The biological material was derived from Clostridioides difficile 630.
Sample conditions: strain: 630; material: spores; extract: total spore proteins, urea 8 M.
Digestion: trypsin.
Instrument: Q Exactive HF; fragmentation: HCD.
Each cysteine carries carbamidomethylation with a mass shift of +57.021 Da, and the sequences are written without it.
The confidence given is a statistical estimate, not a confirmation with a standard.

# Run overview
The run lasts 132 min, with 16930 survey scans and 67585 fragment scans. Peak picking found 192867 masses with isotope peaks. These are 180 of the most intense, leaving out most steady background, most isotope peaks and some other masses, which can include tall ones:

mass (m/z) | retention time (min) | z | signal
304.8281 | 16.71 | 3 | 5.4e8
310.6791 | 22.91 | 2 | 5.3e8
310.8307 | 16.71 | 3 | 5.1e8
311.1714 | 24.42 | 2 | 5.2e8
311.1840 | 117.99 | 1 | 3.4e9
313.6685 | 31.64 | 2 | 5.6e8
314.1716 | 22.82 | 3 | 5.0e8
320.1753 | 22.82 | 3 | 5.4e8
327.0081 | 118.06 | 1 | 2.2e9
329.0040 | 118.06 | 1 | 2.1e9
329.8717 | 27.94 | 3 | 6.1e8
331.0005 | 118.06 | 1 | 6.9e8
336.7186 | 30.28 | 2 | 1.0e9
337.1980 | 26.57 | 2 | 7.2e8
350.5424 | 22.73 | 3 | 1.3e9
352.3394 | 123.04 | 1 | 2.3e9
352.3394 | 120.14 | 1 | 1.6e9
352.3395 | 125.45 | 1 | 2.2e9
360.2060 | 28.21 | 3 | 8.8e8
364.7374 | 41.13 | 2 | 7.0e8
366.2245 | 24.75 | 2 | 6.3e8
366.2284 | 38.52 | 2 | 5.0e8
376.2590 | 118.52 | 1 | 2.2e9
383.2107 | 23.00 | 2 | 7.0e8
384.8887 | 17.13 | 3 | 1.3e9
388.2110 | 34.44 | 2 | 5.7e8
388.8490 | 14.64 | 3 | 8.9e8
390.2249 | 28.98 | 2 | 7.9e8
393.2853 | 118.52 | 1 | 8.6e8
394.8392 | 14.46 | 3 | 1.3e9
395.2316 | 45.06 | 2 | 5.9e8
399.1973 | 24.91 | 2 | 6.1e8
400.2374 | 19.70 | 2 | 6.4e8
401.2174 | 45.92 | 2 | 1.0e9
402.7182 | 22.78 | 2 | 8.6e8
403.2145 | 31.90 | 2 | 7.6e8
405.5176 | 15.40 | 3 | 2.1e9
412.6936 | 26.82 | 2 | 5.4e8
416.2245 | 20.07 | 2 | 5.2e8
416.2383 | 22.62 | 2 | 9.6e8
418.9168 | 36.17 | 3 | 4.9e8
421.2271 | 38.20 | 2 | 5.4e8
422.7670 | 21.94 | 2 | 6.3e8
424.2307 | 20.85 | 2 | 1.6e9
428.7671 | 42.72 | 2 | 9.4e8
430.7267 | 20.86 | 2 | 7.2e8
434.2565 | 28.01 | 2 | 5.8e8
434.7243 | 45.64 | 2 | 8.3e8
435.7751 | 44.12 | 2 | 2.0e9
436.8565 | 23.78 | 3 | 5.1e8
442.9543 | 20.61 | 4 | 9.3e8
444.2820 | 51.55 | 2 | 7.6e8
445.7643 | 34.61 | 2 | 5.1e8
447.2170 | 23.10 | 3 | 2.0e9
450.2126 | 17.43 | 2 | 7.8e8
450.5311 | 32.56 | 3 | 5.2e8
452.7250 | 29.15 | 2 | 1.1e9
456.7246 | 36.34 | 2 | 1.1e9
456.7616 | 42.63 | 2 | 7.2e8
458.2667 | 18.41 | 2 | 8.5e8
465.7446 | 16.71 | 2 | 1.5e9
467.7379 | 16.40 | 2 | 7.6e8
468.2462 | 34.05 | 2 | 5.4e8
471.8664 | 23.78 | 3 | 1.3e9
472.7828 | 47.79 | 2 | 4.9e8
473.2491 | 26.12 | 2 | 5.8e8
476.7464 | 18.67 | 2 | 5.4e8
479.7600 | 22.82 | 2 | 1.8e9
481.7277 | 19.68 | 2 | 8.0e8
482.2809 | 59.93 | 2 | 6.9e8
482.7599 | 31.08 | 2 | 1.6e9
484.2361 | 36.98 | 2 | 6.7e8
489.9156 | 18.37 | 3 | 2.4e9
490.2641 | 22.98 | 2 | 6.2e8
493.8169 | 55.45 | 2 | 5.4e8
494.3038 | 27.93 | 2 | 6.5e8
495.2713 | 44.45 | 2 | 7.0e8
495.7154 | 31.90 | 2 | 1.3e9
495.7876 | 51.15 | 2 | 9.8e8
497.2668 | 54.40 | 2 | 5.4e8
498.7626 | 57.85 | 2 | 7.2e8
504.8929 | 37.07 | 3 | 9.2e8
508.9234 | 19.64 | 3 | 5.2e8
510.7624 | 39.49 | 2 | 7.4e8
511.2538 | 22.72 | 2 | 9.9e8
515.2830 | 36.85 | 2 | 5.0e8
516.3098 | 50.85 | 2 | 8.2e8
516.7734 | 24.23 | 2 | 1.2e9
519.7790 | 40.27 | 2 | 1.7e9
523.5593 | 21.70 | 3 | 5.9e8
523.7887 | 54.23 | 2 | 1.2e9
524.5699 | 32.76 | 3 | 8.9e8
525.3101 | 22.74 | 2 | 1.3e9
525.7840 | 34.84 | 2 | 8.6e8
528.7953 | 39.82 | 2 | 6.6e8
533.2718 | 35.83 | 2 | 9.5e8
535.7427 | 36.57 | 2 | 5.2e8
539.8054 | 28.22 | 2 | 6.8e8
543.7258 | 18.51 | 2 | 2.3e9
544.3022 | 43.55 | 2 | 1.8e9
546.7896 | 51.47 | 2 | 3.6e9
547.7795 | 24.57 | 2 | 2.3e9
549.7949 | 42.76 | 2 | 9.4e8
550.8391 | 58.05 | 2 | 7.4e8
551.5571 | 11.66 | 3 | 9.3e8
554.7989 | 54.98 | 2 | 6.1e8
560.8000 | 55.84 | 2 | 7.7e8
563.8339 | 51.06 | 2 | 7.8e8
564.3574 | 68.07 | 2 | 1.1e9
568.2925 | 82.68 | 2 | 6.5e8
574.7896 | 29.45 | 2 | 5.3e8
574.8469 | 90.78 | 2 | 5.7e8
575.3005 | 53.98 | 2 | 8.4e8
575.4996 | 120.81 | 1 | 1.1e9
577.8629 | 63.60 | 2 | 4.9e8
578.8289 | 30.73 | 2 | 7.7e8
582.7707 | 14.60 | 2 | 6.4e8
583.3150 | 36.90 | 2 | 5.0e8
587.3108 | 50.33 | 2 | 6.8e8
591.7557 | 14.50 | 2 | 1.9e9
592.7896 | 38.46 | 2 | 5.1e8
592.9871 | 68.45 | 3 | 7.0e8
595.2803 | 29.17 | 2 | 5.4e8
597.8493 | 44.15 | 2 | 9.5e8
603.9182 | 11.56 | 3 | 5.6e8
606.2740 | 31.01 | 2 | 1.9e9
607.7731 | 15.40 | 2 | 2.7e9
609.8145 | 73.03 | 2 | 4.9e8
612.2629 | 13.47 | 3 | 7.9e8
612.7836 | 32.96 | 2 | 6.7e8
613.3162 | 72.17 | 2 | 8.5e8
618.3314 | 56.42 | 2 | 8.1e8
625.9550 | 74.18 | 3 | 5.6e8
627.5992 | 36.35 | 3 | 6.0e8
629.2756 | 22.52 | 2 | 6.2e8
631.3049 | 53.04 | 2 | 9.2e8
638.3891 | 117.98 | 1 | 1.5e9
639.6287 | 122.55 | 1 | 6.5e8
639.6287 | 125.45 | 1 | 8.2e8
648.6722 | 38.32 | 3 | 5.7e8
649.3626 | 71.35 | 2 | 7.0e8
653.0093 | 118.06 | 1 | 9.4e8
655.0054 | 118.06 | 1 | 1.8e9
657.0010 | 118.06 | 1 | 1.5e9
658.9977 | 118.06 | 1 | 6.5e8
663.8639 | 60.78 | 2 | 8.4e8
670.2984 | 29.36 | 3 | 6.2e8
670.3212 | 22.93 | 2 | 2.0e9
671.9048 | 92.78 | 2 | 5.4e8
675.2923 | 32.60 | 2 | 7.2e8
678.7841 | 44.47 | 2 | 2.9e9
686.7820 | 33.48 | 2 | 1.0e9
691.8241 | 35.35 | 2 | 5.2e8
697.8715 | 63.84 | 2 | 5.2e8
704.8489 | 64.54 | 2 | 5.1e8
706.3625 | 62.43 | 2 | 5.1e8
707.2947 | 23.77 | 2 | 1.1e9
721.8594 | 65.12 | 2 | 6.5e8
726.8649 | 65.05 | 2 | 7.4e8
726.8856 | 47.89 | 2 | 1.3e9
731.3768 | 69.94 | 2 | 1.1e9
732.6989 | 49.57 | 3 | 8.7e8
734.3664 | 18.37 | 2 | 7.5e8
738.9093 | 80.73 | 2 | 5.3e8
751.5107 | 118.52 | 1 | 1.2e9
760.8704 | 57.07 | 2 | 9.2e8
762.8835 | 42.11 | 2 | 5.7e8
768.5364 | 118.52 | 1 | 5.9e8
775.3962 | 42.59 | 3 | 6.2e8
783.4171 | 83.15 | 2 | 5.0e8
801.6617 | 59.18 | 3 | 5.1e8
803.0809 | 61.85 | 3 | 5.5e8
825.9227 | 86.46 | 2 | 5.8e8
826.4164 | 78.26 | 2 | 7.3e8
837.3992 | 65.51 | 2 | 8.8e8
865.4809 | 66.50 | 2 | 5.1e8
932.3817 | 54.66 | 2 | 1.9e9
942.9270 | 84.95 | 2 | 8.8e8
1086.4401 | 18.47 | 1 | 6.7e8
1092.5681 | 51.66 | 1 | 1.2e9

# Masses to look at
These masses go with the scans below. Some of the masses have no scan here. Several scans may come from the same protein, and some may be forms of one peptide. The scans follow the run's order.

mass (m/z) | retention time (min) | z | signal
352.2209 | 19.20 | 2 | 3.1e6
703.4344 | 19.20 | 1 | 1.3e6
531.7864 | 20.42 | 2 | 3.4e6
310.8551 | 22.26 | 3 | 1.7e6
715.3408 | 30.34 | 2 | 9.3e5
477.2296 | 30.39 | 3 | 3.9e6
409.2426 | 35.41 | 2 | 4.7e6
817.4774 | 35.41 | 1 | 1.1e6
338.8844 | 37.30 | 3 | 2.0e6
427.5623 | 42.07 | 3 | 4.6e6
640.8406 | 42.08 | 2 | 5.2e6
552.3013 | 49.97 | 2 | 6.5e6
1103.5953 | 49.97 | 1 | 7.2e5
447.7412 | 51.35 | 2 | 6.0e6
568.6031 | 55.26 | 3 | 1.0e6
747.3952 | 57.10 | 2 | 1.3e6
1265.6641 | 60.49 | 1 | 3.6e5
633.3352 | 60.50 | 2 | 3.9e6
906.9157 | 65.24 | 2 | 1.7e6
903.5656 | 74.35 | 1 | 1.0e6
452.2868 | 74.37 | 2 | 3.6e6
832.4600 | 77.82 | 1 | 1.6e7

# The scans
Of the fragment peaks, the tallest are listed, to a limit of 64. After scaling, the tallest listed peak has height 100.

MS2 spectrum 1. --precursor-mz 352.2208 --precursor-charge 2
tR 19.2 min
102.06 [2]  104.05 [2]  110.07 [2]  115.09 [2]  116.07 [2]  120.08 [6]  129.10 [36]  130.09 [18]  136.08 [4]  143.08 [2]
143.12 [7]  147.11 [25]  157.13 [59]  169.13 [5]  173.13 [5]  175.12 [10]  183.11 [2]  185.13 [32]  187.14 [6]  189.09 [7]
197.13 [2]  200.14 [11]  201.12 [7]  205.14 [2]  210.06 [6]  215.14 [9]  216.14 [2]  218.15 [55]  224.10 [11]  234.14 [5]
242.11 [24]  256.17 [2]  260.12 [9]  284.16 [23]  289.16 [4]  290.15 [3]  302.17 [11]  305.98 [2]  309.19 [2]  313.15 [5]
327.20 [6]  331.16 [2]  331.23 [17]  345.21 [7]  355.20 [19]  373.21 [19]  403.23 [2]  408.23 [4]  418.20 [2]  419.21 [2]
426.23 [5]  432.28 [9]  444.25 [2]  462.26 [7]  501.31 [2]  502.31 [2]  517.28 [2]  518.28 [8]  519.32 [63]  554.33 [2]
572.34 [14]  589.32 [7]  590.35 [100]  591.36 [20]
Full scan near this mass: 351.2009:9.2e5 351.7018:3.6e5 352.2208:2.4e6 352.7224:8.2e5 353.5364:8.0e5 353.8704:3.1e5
Peak labels:
ion	m/z
y1-H2O	129.10
y1-NH3	130.09
y1	147.11
a2	157.13
b2	185.13
int TI-CO	187.14
int ST	189.09
int TI-H2O	197.13
y2-H2O	200.14
y2-NH3	201.12
int TI	215.14
y2	218.15
int AST-H2O	242.11
int AST	260.12
int STI-H2O	284.16
int STI	302.17
y3	331.23
a4	345.21
b4-H2O	355.20
b4	373.21
y4	432.28
y5-H2O	501.31
y5	519.32
y6-H2O	572.34
y6	590.35
Match: IASTIAK
Match probability: 99%
Alternatives: none
From: Mannitol-1-phosphate 5-dehydrogenase (mtlD, Q185K5)

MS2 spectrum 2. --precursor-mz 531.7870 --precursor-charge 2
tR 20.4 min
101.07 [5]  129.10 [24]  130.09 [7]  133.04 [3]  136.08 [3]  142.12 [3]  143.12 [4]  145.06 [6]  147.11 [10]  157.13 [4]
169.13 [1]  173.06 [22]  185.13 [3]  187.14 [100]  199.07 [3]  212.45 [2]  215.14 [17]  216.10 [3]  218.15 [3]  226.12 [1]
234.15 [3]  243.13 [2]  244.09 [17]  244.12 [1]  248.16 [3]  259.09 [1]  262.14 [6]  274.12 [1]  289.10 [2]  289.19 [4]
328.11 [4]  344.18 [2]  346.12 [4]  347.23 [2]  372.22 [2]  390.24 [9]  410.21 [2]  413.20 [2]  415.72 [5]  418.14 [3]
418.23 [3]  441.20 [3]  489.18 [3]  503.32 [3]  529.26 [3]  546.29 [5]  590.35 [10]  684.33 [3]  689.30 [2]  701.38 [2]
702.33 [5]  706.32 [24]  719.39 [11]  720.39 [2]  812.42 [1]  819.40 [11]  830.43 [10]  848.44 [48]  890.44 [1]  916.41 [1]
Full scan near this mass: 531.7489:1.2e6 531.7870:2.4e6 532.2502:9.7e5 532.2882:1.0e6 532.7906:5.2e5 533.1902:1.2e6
Peak labels:
ion	m/z
y1-H2O	129.10
y1-NH3	130.09
y1	147.11
a2	187.14
b2	215.14
int IE	243.13
int EE	259.09
y2	262.14
int EES-H2O	328.11
b3	344.18
int EES	346.12
y3-H2O	372.22
y3	390.24
y7-H2O++	415.72
y4	503.32
y5	590.35
y6-H2O	701.38
y6	719.39
y7-H2O	830.43
y7	848.44
Match: TIEESIKDK
Match probability: 99%
Alternatives: none
From: Mannitol-1-phosphate 5-dehydrogenase (mtlD, Q185K5)
Probable second peptide in the scan: DGALCQEAAK/2 at m/z 531.75, with b2 173.06, y2 218.15, b3 244.09, y3 289.19, y4 418.23, y5 546.29, y6 706.32, y7 819.40, y8 890.44

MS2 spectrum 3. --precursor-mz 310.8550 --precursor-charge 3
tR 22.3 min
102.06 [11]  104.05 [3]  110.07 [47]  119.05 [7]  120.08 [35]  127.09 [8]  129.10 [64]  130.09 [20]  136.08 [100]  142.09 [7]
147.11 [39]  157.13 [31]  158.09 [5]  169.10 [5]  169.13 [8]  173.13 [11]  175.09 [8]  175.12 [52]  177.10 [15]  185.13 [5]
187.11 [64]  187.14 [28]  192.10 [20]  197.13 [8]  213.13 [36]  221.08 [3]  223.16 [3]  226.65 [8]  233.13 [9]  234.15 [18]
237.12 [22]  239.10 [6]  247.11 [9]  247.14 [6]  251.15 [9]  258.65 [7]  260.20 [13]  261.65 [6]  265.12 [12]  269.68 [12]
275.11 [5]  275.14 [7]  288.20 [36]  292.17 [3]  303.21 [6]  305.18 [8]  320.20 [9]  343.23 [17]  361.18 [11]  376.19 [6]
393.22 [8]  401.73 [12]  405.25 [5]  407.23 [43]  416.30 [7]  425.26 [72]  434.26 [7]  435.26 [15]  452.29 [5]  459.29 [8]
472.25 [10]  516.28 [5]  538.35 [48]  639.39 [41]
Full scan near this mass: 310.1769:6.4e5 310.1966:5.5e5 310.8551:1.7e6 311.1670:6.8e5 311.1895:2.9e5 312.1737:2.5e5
Peak labels:
ion	m/z
Imm-H	110.07
Imm-Y	136.08
y1-NH3	158.09
y1	175.12
y3++	213.13
int IH-CO	223.16
int YT-CO	237.12
int YT-H2O	247.11
int IH	251.15
int YT	265.12
y4++	269.68
b2-NH3	275.14
y2	288.20
b2	292.17
p-NH3+++	305.18
y5++	320.20
b3-NH3	376.19
b3	393.22
y6++	401.73
y3	425.26
y4	538.35
y5	639.39
Match: KYTIHIR
Match probability: 99%
Alternatives: none
From: Mannitol-1-phosphate 5-dehydrogenase (mtlD, Q185K5)

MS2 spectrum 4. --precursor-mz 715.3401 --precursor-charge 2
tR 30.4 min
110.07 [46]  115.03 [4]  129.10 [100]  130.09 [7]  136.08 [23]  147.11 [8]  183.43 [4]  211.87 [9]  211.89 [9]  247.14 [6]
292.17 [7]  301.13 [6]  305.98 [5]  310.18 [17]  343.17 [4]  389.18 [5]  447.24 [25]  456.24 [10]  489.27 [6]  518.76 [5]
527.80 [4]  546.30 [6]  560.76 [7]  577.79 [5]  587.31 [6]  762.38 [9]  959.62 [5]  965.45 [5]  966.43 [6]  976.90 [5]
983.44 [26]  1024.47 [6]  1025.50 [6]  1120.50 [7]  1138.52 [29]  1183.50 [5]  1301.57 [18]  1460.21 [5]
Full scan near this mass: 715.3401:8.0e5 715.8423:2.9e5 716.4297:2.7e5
Peak labels:
ion	m/z
Imm-H	110.07
y1-H2O	129.10
y1-NH3	130.09
Imm-Y	136.08
y1	147.11
b2	292.17
int HY	301.13
y2	310.18
b3-NH3	389.18
y3	447.24
y4	546.30
b9++	560.76
y6	762.38
b8-H2O	965.45
b8-NH3	966.43
b8	983.44
y8	1024.47
b9	1120.50
y9	1138.52
y10	1301.57
Match: KYNFDSEVHYK
Match probability: 99%
Alternatives: none
From: Mannitol-1-phosphate 5-dehydrogenase (mtlD, Q185K5)

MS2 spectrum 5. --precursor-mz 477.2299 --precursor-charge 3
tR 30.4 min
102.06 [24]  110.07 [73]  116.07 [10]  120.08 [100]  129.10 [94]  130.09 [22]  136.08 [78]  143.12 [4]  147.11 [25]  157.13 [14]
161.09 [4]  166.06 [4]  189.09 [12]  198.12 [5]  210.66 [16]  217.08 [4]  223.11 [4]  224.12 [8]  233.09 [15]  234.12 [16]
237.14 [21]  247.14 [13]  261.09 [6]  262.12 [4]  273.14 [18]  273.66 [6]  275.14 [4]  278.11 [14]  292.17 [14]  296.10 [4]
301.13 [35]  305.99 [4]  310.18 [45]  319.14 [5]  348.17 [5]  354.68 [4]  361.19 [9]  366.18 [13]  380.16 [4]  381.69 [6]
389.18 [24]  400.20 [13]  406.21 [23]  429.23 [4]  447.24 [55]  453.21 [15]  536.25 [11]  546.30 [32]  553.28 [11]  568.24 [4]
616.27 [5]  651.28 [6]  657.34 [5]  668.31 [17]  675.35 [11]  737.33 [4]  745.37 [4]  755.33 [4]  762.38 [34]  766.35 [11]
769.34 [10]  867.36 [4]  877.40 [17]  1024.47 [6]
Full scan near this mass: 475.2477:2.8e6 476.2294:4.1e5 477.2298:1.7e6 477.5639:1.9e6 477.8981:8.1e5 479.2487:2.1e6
Same neutral mass as scan 4, in a different charge state and at about the same time. The peaks in common include that scan's b2, y1, y2, y3, y4, y6 and y8.
Peak labels:
ion	m/z
Imm-E	102.06
Imm-H	110.07
Imm-F	120.08
y1-H2O	129.10
y1-NH3	130.09
Imm-Y	136.08
y1	147.11
int SE-CO	189.09
int SE	217.08
y3++	224.12
int NF-CO	234.12
int VH	237.14
int NF	262.12
int HY-CO	273.14
y4++	273.66
b2-NH3	275.14
int YN	278.11
b2	292.17
int HY	301.13
y2	310.18
int EVH-H2O	348.17
int EVH	366.18
y6++	381.69
b3-NH3	389.18
int VHY	400.20
b3	406.21
y3	447.24
int SEVH	453.21
b4-NH3	536.25
y4	546.30
b4	553.28
b5-NH3	651.28
y5-H2O	657.34
b5	668.31
y5	675.35
b6-H2O	737.33
b6	755.33
y6	762.38
b7-NH3	867.36
y7	877.40
y8	1024.47
Match: KYNFDSEVHYK
Match probability: 99%
Alternatives: none
From: Mannitol-1-phosphate 5-dehydrogenase (mtlD, Q185K5)

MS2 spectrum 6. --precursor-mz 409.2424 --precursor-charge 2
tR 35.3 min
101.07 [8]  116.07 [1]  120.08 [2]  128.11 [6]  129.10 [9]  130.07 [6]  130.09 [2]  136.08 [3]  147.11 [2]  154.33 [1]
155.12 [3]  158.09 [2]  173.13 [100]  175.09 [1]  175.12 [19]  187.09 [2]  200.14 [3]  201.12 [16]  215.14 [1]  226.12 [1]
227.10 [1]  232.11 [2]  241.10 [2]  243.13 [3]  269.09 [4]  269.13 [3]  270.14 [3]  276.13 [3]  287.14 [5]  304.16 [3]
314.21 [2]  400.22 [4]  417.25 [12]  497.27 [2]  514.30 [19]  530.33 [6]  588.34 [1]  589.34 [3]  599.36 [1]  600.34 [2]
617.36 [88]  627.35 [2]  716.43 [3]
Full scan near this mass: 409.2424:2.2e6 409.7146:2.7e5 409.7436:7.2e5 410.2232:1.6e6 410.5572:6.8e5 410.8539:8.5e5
Peak labels:
ion	m/z
y1-NH3	158.09
a2	173.13
y1	175.12
b2	201.12
int IE-CO	215.14
int IE	243.13
b3-H2O	270.14
y2-NH3	287.14
y2	304.16
int SII	314.21
y3-NH3	400.22
y3	417.25
y4	530.33
y5-H2O	599.36
y5-NH3	600.34
y5	617.36
y6	716.43
Match: TVSIIER
Match probability: 99%
Alternatives: none
From: Bifunctional protein (CD630_34970, Q180Z6)

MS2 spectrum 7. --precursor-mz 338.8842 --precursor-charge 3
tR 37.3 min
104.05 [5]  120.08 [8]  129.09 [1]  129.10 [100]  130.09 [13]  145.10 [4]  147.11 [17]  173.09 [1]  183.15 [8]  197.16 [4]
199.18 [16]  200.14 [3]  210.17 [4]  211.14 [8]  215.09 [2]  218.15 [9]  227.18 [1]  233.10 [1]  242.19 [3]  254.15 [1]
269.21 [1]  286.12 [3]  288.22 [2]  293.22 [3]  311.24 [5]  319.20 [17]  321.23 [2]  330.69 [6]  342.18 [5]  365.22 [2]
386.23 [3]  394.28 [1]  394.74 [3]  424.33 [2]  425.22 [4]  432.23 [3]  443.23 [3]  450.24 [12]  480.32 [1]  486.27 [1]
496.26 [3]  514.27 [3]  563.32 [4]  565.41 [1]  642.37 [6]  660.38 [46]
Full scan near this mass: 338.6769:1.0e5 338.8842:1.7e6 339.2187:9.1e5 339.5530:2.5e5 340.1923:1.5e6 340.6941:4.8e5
Peak labels:
ion	m/z
Imm-M	104.05
y1-H2O	129.10
y1-NH3	130.09
int TA-CO	145.10
y1	147.11
int TA	173.09
int PL-CO	183.15
a2	199.18
y2-H2O	200.14
int PL	211.14
int MT-H2O	215.09
y2	218.15
b2	227.18
int MT	233.10
int IK	242.19
y3	319.20
y6++	330.69
int PLM	342.18
y7-NH3++	386.23
y7++	394.74
y4-H2O	432.23
int PLMT	443.23
y4	450.24
int PLMTA	514.27
y5	563.32
b5	565.41
y6-H2O	642.37
y6	660.38
Match: LIKPLMTAK
Match probability: 99%
Alternatives: none
From: Mannitol-1-phosphate 5-dehydrogenase (mtlD, Q185K5)

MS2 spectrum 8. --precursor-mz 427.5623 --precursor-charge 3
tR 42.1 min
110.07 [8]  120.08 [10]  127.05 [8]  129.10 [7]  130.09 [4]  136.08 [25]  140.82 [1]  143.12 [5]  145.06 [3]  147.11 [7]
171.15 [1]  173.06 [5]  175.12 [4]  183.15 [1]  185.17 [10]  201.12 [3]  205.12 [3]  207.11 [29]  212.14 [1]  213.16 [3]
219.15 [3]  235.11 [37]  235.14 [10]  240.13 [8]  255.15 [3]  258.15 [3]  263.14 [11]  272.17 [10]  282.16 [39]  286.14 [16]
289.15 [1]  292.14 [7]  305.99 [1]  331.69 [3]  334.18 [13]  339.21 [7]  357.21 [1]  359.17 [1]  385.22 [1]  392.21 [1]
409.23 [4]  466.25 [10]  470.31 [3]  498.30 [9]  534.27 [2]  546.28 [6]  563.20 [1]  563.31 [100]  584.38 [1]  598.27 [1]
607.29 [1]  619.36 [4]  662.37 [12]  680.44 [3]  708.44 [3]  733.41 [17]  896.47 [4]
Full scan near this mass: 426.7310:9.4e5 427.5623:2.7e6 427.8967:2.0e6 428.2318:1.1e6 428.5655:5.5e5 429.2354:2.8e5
Peak labels:
ion	m/z
Imm-H	110.07
Imm-Y	136.08
a2	145.06
b2	173.06
y1	175.12
int LV-CO	185.17
y3++	205.12
int YA-CO	207.11
int LV	213.16
int YA	235.11
int VY-CO	235.14
y2-NH3	255.15
a3	258.15
int VY	263.14
y2	272.17
y5++	282.16
b3	286.14
int PGH	292.14
y6++	331.69
int VYA	334.18
y3-NH3	392.21
y3	409.23
y4	466.25
y5-NH3	546.28
y5	563.31
y6	662.37
y7	733.41
y8	896.47
Match: GDLVYAVPGHPR
Match probability: 99%
Alternatives: none
From: Bifunctional protein (CD630_34970, Q180Z6)

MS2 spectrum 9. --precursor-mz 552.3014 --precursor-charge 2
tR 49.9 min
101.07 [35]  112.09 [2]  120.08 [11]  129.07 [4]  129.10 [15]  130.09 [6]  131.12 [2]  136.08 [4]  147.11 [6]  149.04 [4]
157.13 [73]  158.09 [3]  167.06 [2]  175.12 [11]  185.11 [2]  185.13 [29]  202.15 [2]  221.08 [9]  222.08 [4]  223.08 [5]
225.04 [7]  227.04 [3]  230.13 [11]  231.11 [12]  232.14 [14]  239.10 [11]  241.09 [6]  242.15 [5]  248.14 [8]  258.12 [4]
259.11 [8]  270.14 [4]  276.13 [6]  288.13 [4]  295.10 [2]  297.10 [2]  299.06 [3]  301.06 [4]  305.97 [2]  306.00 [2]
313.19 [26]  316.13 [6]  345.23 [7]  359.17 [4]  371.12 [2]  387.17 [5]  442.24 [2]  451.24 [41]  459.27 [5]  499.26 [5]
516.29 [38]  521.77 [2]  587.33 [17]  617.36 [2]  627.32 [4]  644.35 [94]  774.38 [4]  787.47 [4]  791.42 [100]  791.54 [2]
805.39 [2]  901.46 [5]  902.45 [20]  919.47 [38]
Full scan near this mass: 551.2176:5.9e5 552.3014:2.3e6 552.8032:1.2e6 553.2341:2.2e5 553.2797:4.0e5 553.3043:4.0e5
Peak labels:
ion	m/z
Imm-Q	101.07
Imm-R-NH3	112.09
Imm-F	120.08
int GA	129.07
a2	157.13
y1-NH3	158.09
y1	175.12
b2	185.13
y2	232.14
int IQ	242.15
int QF-CO	248.14
int QF	276.13
b3	313.19
y3	345.23
y4	459.27
b5-H2O	499.26
y5	516.29
y6	587.33
b7-H2O	627.32
y7	644.35
y8-NH3	774.38
y8	791.42
y9-NH3	902.45
y9	919.47
Match: AIQFGAGNIGR
Match probability: 99%
Alternatives: none
From: Mannitol-1-phosphate 5-dehydrogenase (mtlD, Q185K5)

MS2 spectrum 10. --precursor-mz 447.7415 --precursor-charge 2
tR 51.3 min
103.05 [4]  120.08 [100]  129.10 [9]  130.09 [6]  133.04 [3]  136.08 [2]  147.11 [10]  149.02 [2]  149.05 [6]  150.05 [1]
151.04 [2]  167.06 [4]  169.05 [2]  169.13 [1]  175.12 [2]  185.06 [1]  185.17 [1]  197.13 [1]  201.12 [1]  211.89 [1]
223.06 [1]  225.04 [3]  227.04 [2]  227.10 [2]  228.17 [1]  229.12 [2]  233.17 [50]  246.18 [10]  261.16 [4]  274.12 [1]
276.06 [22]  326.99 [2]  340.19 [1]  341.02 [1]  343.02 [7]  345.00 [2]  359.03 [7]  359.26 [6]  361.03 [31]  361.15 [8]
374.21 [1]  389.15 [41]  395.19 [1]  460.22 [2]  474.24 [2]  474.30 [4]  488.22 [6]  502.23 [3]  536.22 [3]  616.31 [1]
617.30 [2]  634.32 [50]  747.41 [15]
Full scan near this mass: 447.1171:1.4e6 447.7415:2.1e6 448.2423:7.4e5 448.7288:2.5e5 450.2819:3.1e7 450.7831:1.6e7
Peak labels:
ion	m/z
Imm-F	120.08
y1-H2O	129.10
y1-NH3	130.09
Imm-C(cam)	133.04
y1	147.11
int DI-CO	201.12
y2-H2O	228.17
int DI	229.12
a2	233.17
y2	246.18
b2	261.16
int IC	274.12
int CD	276.06
y3	359.26
y6++	374.21
int ICD	389.15
int CDIV	488.22
int ICDI	502.23
b4	536.22
y5-H2O	616.31
y5-NH3	617.30
y5	634.32
y6	747.41
Match: FICDIVK
Match probability: 99%
Alternatives: none
From: Mannitol-1-phosphate 5-dehydrogenase (mtlD, Q185K5)

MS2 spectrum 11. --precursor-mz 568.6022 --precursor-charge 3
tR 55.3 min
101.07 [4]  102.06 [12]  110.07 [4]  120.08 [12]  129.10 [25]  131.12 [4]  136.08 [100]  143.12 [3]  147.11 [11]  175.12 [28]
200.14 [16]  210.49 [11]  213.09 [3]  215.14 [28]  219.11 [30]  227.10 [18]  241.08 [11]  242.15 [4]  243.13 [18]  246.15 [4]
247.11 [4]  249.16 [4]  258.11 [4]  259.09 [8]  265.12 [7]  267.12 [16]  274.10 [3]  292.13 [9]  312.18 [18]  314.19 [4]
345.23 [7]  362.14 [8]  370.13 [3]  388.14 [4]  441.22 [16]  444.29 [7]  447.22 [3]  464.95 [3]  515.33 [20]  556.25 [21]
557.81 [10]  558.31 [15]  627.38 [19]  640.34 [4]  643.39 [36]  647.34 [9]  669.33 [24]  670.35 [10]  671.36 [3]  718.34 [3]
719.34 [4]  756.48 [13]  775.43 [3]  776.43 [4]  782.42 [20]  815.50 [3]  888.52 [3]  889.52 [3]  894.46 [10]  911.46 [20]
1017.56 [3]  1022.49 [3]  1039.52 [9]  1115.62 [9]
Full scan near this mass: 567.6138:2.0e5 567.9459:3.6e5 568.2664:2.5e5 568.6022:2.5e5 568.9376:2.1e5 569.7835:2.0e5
Peak labels:
ion	m/z
Imm-Q	101.07
Imm-E	102.06
Imm-H	110.07
Imm-Y	136.08
y1	175.12
a2	215.14
int EE-H2O	241.08
b2	243.13
int QE	258.11
int EE	259.09
int YQ	292.13
y2	312.18
int EEE-H2O	370.13
int EEE	388.14
y3	441.22
y7-H2O++	447.22
y4	556.25
y5	669.33
y6	782.42
y7	911.46
y8-NH3	1022.49
y8	1039.52
Match: IEEEYQELLDEHR with an M+1 precursor
Match probability: 99%
Alternatives: none
From: Bifunctional protein (CD630_34970, Q180Z6)

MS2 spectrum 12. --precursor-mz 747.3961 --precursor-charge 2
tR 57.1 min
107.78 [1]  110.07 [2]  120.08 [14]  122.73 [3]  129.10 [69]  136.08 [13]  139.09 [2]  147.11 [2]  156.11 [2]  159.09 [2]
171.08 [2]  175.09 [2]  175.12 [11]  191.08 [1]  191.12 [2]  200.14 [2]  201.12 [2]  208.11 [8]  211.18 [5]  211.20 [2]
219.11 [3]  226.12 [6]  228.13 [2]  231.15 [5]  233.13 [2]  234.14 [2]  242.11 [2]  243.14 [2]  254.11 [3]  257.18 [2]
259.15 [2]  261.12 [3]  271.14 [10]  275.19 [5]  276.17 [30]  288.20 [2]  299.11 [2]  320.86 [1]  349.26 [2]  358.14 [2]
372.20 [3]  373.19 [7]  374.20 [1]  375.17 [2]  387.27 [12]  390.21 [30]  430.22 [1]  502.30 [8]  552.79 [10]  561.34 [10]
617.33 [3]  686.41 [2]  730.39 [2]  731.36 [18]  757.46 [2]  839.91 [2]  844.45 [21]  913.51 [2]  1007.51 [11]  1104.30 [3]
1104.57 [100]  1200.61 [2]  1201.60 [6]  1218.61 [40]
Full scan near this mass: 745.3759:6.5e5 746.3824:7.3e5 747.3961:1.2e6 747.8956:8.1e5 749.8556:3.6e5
Peak labels:
ion	m/z
Imm-F	120.08
Imm-Y	136.08
y1	175.12
int LN-CO	200.14
int LN	228.13
int PY-CO	233.13
int KN	243.14
b2-NH3	259.15
int PY	261.12
b2	276.17
y2	288.20
b3-H2O	372.20
b3-NH3	373.19
int NPY	375.17
y3	387.27
b3	390.21
y4	502.30
y9++	552.79
y5	617.33
y6	731.36
y7	844.45
y8	1007.51
y9	1104.57
y10-NH3	1201.60
y10	1218.61
Match: FKNPYLNDDVLR
Match probability: 90%
Alternatives: none
From: Mannitol-1-phosphate 5-dehydrogenase (mtlD, Q185K5)

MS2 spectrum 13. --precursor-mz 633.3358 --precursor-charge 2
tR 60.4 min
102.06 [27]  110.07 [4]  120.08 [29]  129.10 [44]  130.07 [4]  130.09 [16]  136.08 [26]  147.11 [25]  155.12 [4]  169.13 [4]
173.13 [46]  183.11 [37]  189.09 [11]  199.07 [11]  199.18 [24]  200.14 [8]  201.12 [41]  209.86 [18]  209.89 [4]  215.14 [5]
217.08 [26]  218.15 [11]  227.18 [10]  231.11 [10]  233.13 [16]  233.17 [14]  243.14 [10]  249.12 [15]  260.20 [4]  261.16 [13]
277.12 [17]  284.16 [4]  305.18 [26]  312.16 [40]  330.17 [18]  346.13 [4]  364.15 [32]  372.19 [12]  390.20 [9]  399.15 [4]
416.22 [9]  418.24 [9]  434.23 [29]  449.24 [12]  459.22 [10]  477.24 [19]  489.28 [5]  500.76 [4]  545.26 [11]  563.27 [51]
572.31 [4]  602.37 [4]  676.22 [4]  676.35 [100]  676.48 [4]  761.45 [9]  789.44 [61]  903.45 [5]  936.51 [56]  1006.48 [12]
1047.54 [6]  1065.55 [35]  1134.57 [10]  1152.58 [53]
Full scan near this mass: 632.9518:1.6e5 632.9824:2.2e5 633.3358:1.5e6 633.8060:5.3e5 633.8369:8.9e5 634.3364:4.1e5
Peak labels:
ion	m/z
Imm-E	102.06
Imm-F	120.08
y1-H2O	129.10
y1-NH3	130.09
y1	147.11
a2	173.13
b2-H2O	183.11
int SE-CO	189.09
int SE-H2O	199.07
int II-CO	199.18
y2-H2O	200.14
b2	201.12
int IE-CO	215.14
int SE	217.08
y2	218.15
int II	227.18
int FI-CO	233.17
int IE	243.14
int EF-CO	249.12
int FI	261.16
int EF	277.12
y3	305.18
b3-H2O	312.16
b3	330.17
int SEF	364.15
int EFI	390.20
y4-H2O	416.22
y4	434.23
a4	449.24
b4-H2O	459.22
b4	477.24
y5-H2O	545.26
y5	563.27
b5-H2O	572.31
y6	676.35
y7	789.44
y8	936.51
y9-H2O	1047.54
y9	1065.55
y10-H2O	1134.57
y10	1152.58
Match: ISEFIIEESAK
Match probability: 99%
Alternatives: none
From: Bifunctional protein (CD630_34970, Q180Z6)

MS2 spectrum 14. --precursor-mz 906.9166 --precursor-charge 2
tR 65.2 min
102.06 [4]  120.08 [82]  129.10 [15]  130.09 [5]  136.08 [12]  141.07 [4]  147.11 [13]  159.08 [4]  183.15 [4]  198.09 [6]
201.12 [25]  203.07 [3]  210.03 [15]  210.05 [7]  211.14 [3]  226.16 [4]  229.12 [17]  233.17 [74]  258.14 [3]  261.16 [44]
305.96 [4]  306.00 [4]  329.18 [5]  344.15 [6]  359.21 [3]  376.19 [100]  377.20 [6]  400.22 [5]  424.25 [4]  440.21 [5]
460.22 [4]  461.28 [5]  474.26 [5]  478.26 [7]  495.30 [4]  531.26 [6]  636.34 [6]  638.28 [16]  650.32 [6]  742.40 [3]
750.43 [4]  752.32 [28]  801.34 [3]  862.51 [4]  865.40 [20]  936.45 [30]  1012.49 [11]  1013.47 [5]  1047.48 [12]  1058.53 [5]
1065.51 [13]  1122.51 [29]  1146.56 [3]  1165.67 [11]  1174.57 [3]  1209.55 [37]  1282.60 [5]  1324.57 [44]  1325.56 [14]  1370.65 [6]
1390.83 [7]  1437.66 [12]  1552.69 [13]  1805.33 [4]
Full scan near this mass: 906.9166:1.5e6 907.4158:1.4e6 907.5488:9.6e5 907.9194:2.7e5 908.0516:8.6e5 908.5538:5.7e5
Peak labels:
ion	m/z
Imm-E	102.06
Imm-F	120.08
y1-H2O	129.10
y1-NH3	130.09
y1	147.11
int LD-CO	201.12
int DS	203.07
int LD	229.12
a2	233.17
y2-H2O	258.14
b2	261.16
b3	376.19
y3	377.20
y8-NH3++	460.22
y4	478.26
y5	638.28
y6	752.32
y7	865.40
y8	936.45
y9-H2O	1047.48
y9	1065.51
y10	1122.51
y11	1209.55
y12	1324.57
y13	1437.66
y14	1552.69
Match: FLDIDSGEALNCTTEK
Match probability: 99%
Alternatives: none
From: Bifunctional protein (CD630_34970, Q180Z6)

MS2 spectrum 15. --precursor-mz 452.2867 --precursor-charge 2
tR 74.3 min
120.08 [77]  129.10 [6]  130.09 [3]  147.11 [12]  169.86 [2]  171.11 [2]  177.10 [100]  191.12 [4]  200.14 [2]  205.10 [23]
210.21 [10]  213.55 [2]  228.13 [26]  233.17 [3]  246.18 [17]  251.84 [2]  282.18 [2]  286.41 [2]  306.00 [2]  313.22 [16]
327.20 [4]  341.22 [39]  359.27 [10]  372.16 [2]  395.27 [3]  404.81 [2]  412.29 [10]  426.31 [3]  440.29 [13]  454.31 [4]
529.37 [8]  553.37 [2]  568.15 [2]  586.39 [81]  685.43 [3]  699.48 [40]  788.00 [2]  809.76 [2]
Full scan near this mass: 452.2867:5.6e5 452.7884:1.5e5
Peak labels:
ion	m/z
Imm-F	120.08
y1-H2O	129.10
y1-NH3	130.09
y1	147.11
int IG	171.11
a2	177.10
b2	205.10
int IGG	228.13
y2	246.18
int IGGL	341.22
y3	359.27
y5	529.37
y6	586.39
y7	699.48
Match: GFIGGLLVK
Match probability: 99%
Alternatives: none
From: Mannitol-1-phosphate 5-dehydrogenase (mtlD, Q185K5)

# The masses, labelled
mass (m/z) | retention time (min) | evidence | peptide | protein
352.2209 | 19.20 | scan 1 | IASTIAK | mtlD
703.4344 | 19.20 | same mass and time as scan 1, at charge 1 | IASTIAK | mtlD
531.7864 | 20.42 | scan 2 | TIEESIKDK | mtlD
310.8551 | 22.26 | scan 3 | KYTIHIR | mtlD
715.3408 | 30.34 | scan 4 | KYNFDSEVHYK | mtlD
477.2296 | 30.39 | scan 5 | KYNFDSEVHYK | mtlD
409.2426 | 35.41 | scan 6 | TVSIIER | Bifunctional protein (Q180Z6)
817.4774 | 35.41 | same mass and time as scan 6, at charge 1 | TVSIIER | Bifunctional protein (Q180Z6)
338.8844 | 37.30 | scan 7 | LIKPLMTAK | mtlD
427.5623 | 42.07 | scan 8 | GDLVYAVPGHPR | Bifunctional protein (Q180Z6)
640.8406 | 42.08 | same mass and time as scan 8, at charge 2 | GDLVYAVPGHPR | Bifunctional protein (Q180Z6)
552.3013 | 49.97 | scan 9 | AIQFGAGNIGR | mtlD
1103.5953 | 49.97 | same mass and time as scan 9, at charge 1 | AIQFGAGNIGR | mtlD
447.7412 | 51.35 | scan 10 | FICDIVK | mtlD
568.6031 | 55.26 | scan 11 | IEEEYQELLDEHR with an M+1 precursor | Bifunctional protein (Q180Z6)
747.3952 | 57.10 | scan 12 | FKNPYLNDDVLR | mtlD
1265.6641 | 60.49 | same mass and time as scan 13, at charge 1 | ISEFIIEESAK | Bifunctional protein (Q180Z6)
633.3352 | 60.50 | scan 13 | ISEFIIEESAK | Bifunctional protein (Q180Z6)
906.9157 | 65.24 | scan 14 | FLDIDSGEALNCTTEK | Bifunctional protein (Q180Z6)
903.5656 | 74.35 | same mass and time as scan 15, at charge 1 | GFIGGLLVK | mtlD
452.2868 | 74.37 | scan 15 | GFIGGLLVK | mtlD
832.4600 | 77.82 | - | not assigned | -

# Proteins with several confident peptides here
- Scans 1, 2, 3, 4, 5, 7, 9, 10, 12 and 15: 9 peptides of Mannitol-1-phosphate 5-dehydrogenase (mtlD, Q185K5). These scans cover residues 4-23, 46-52, 96-102, 233-248, 261-271, 280-291 and 306-314 of its 383 residues.
- Scans 6, 8, 11, 13 and 14: 5 peptides of Bifunctional protein (CD630_34970, Q180Z6). These scans cover residues 70-92, 97-103, 394-406 and 430-445 of its 482 residues.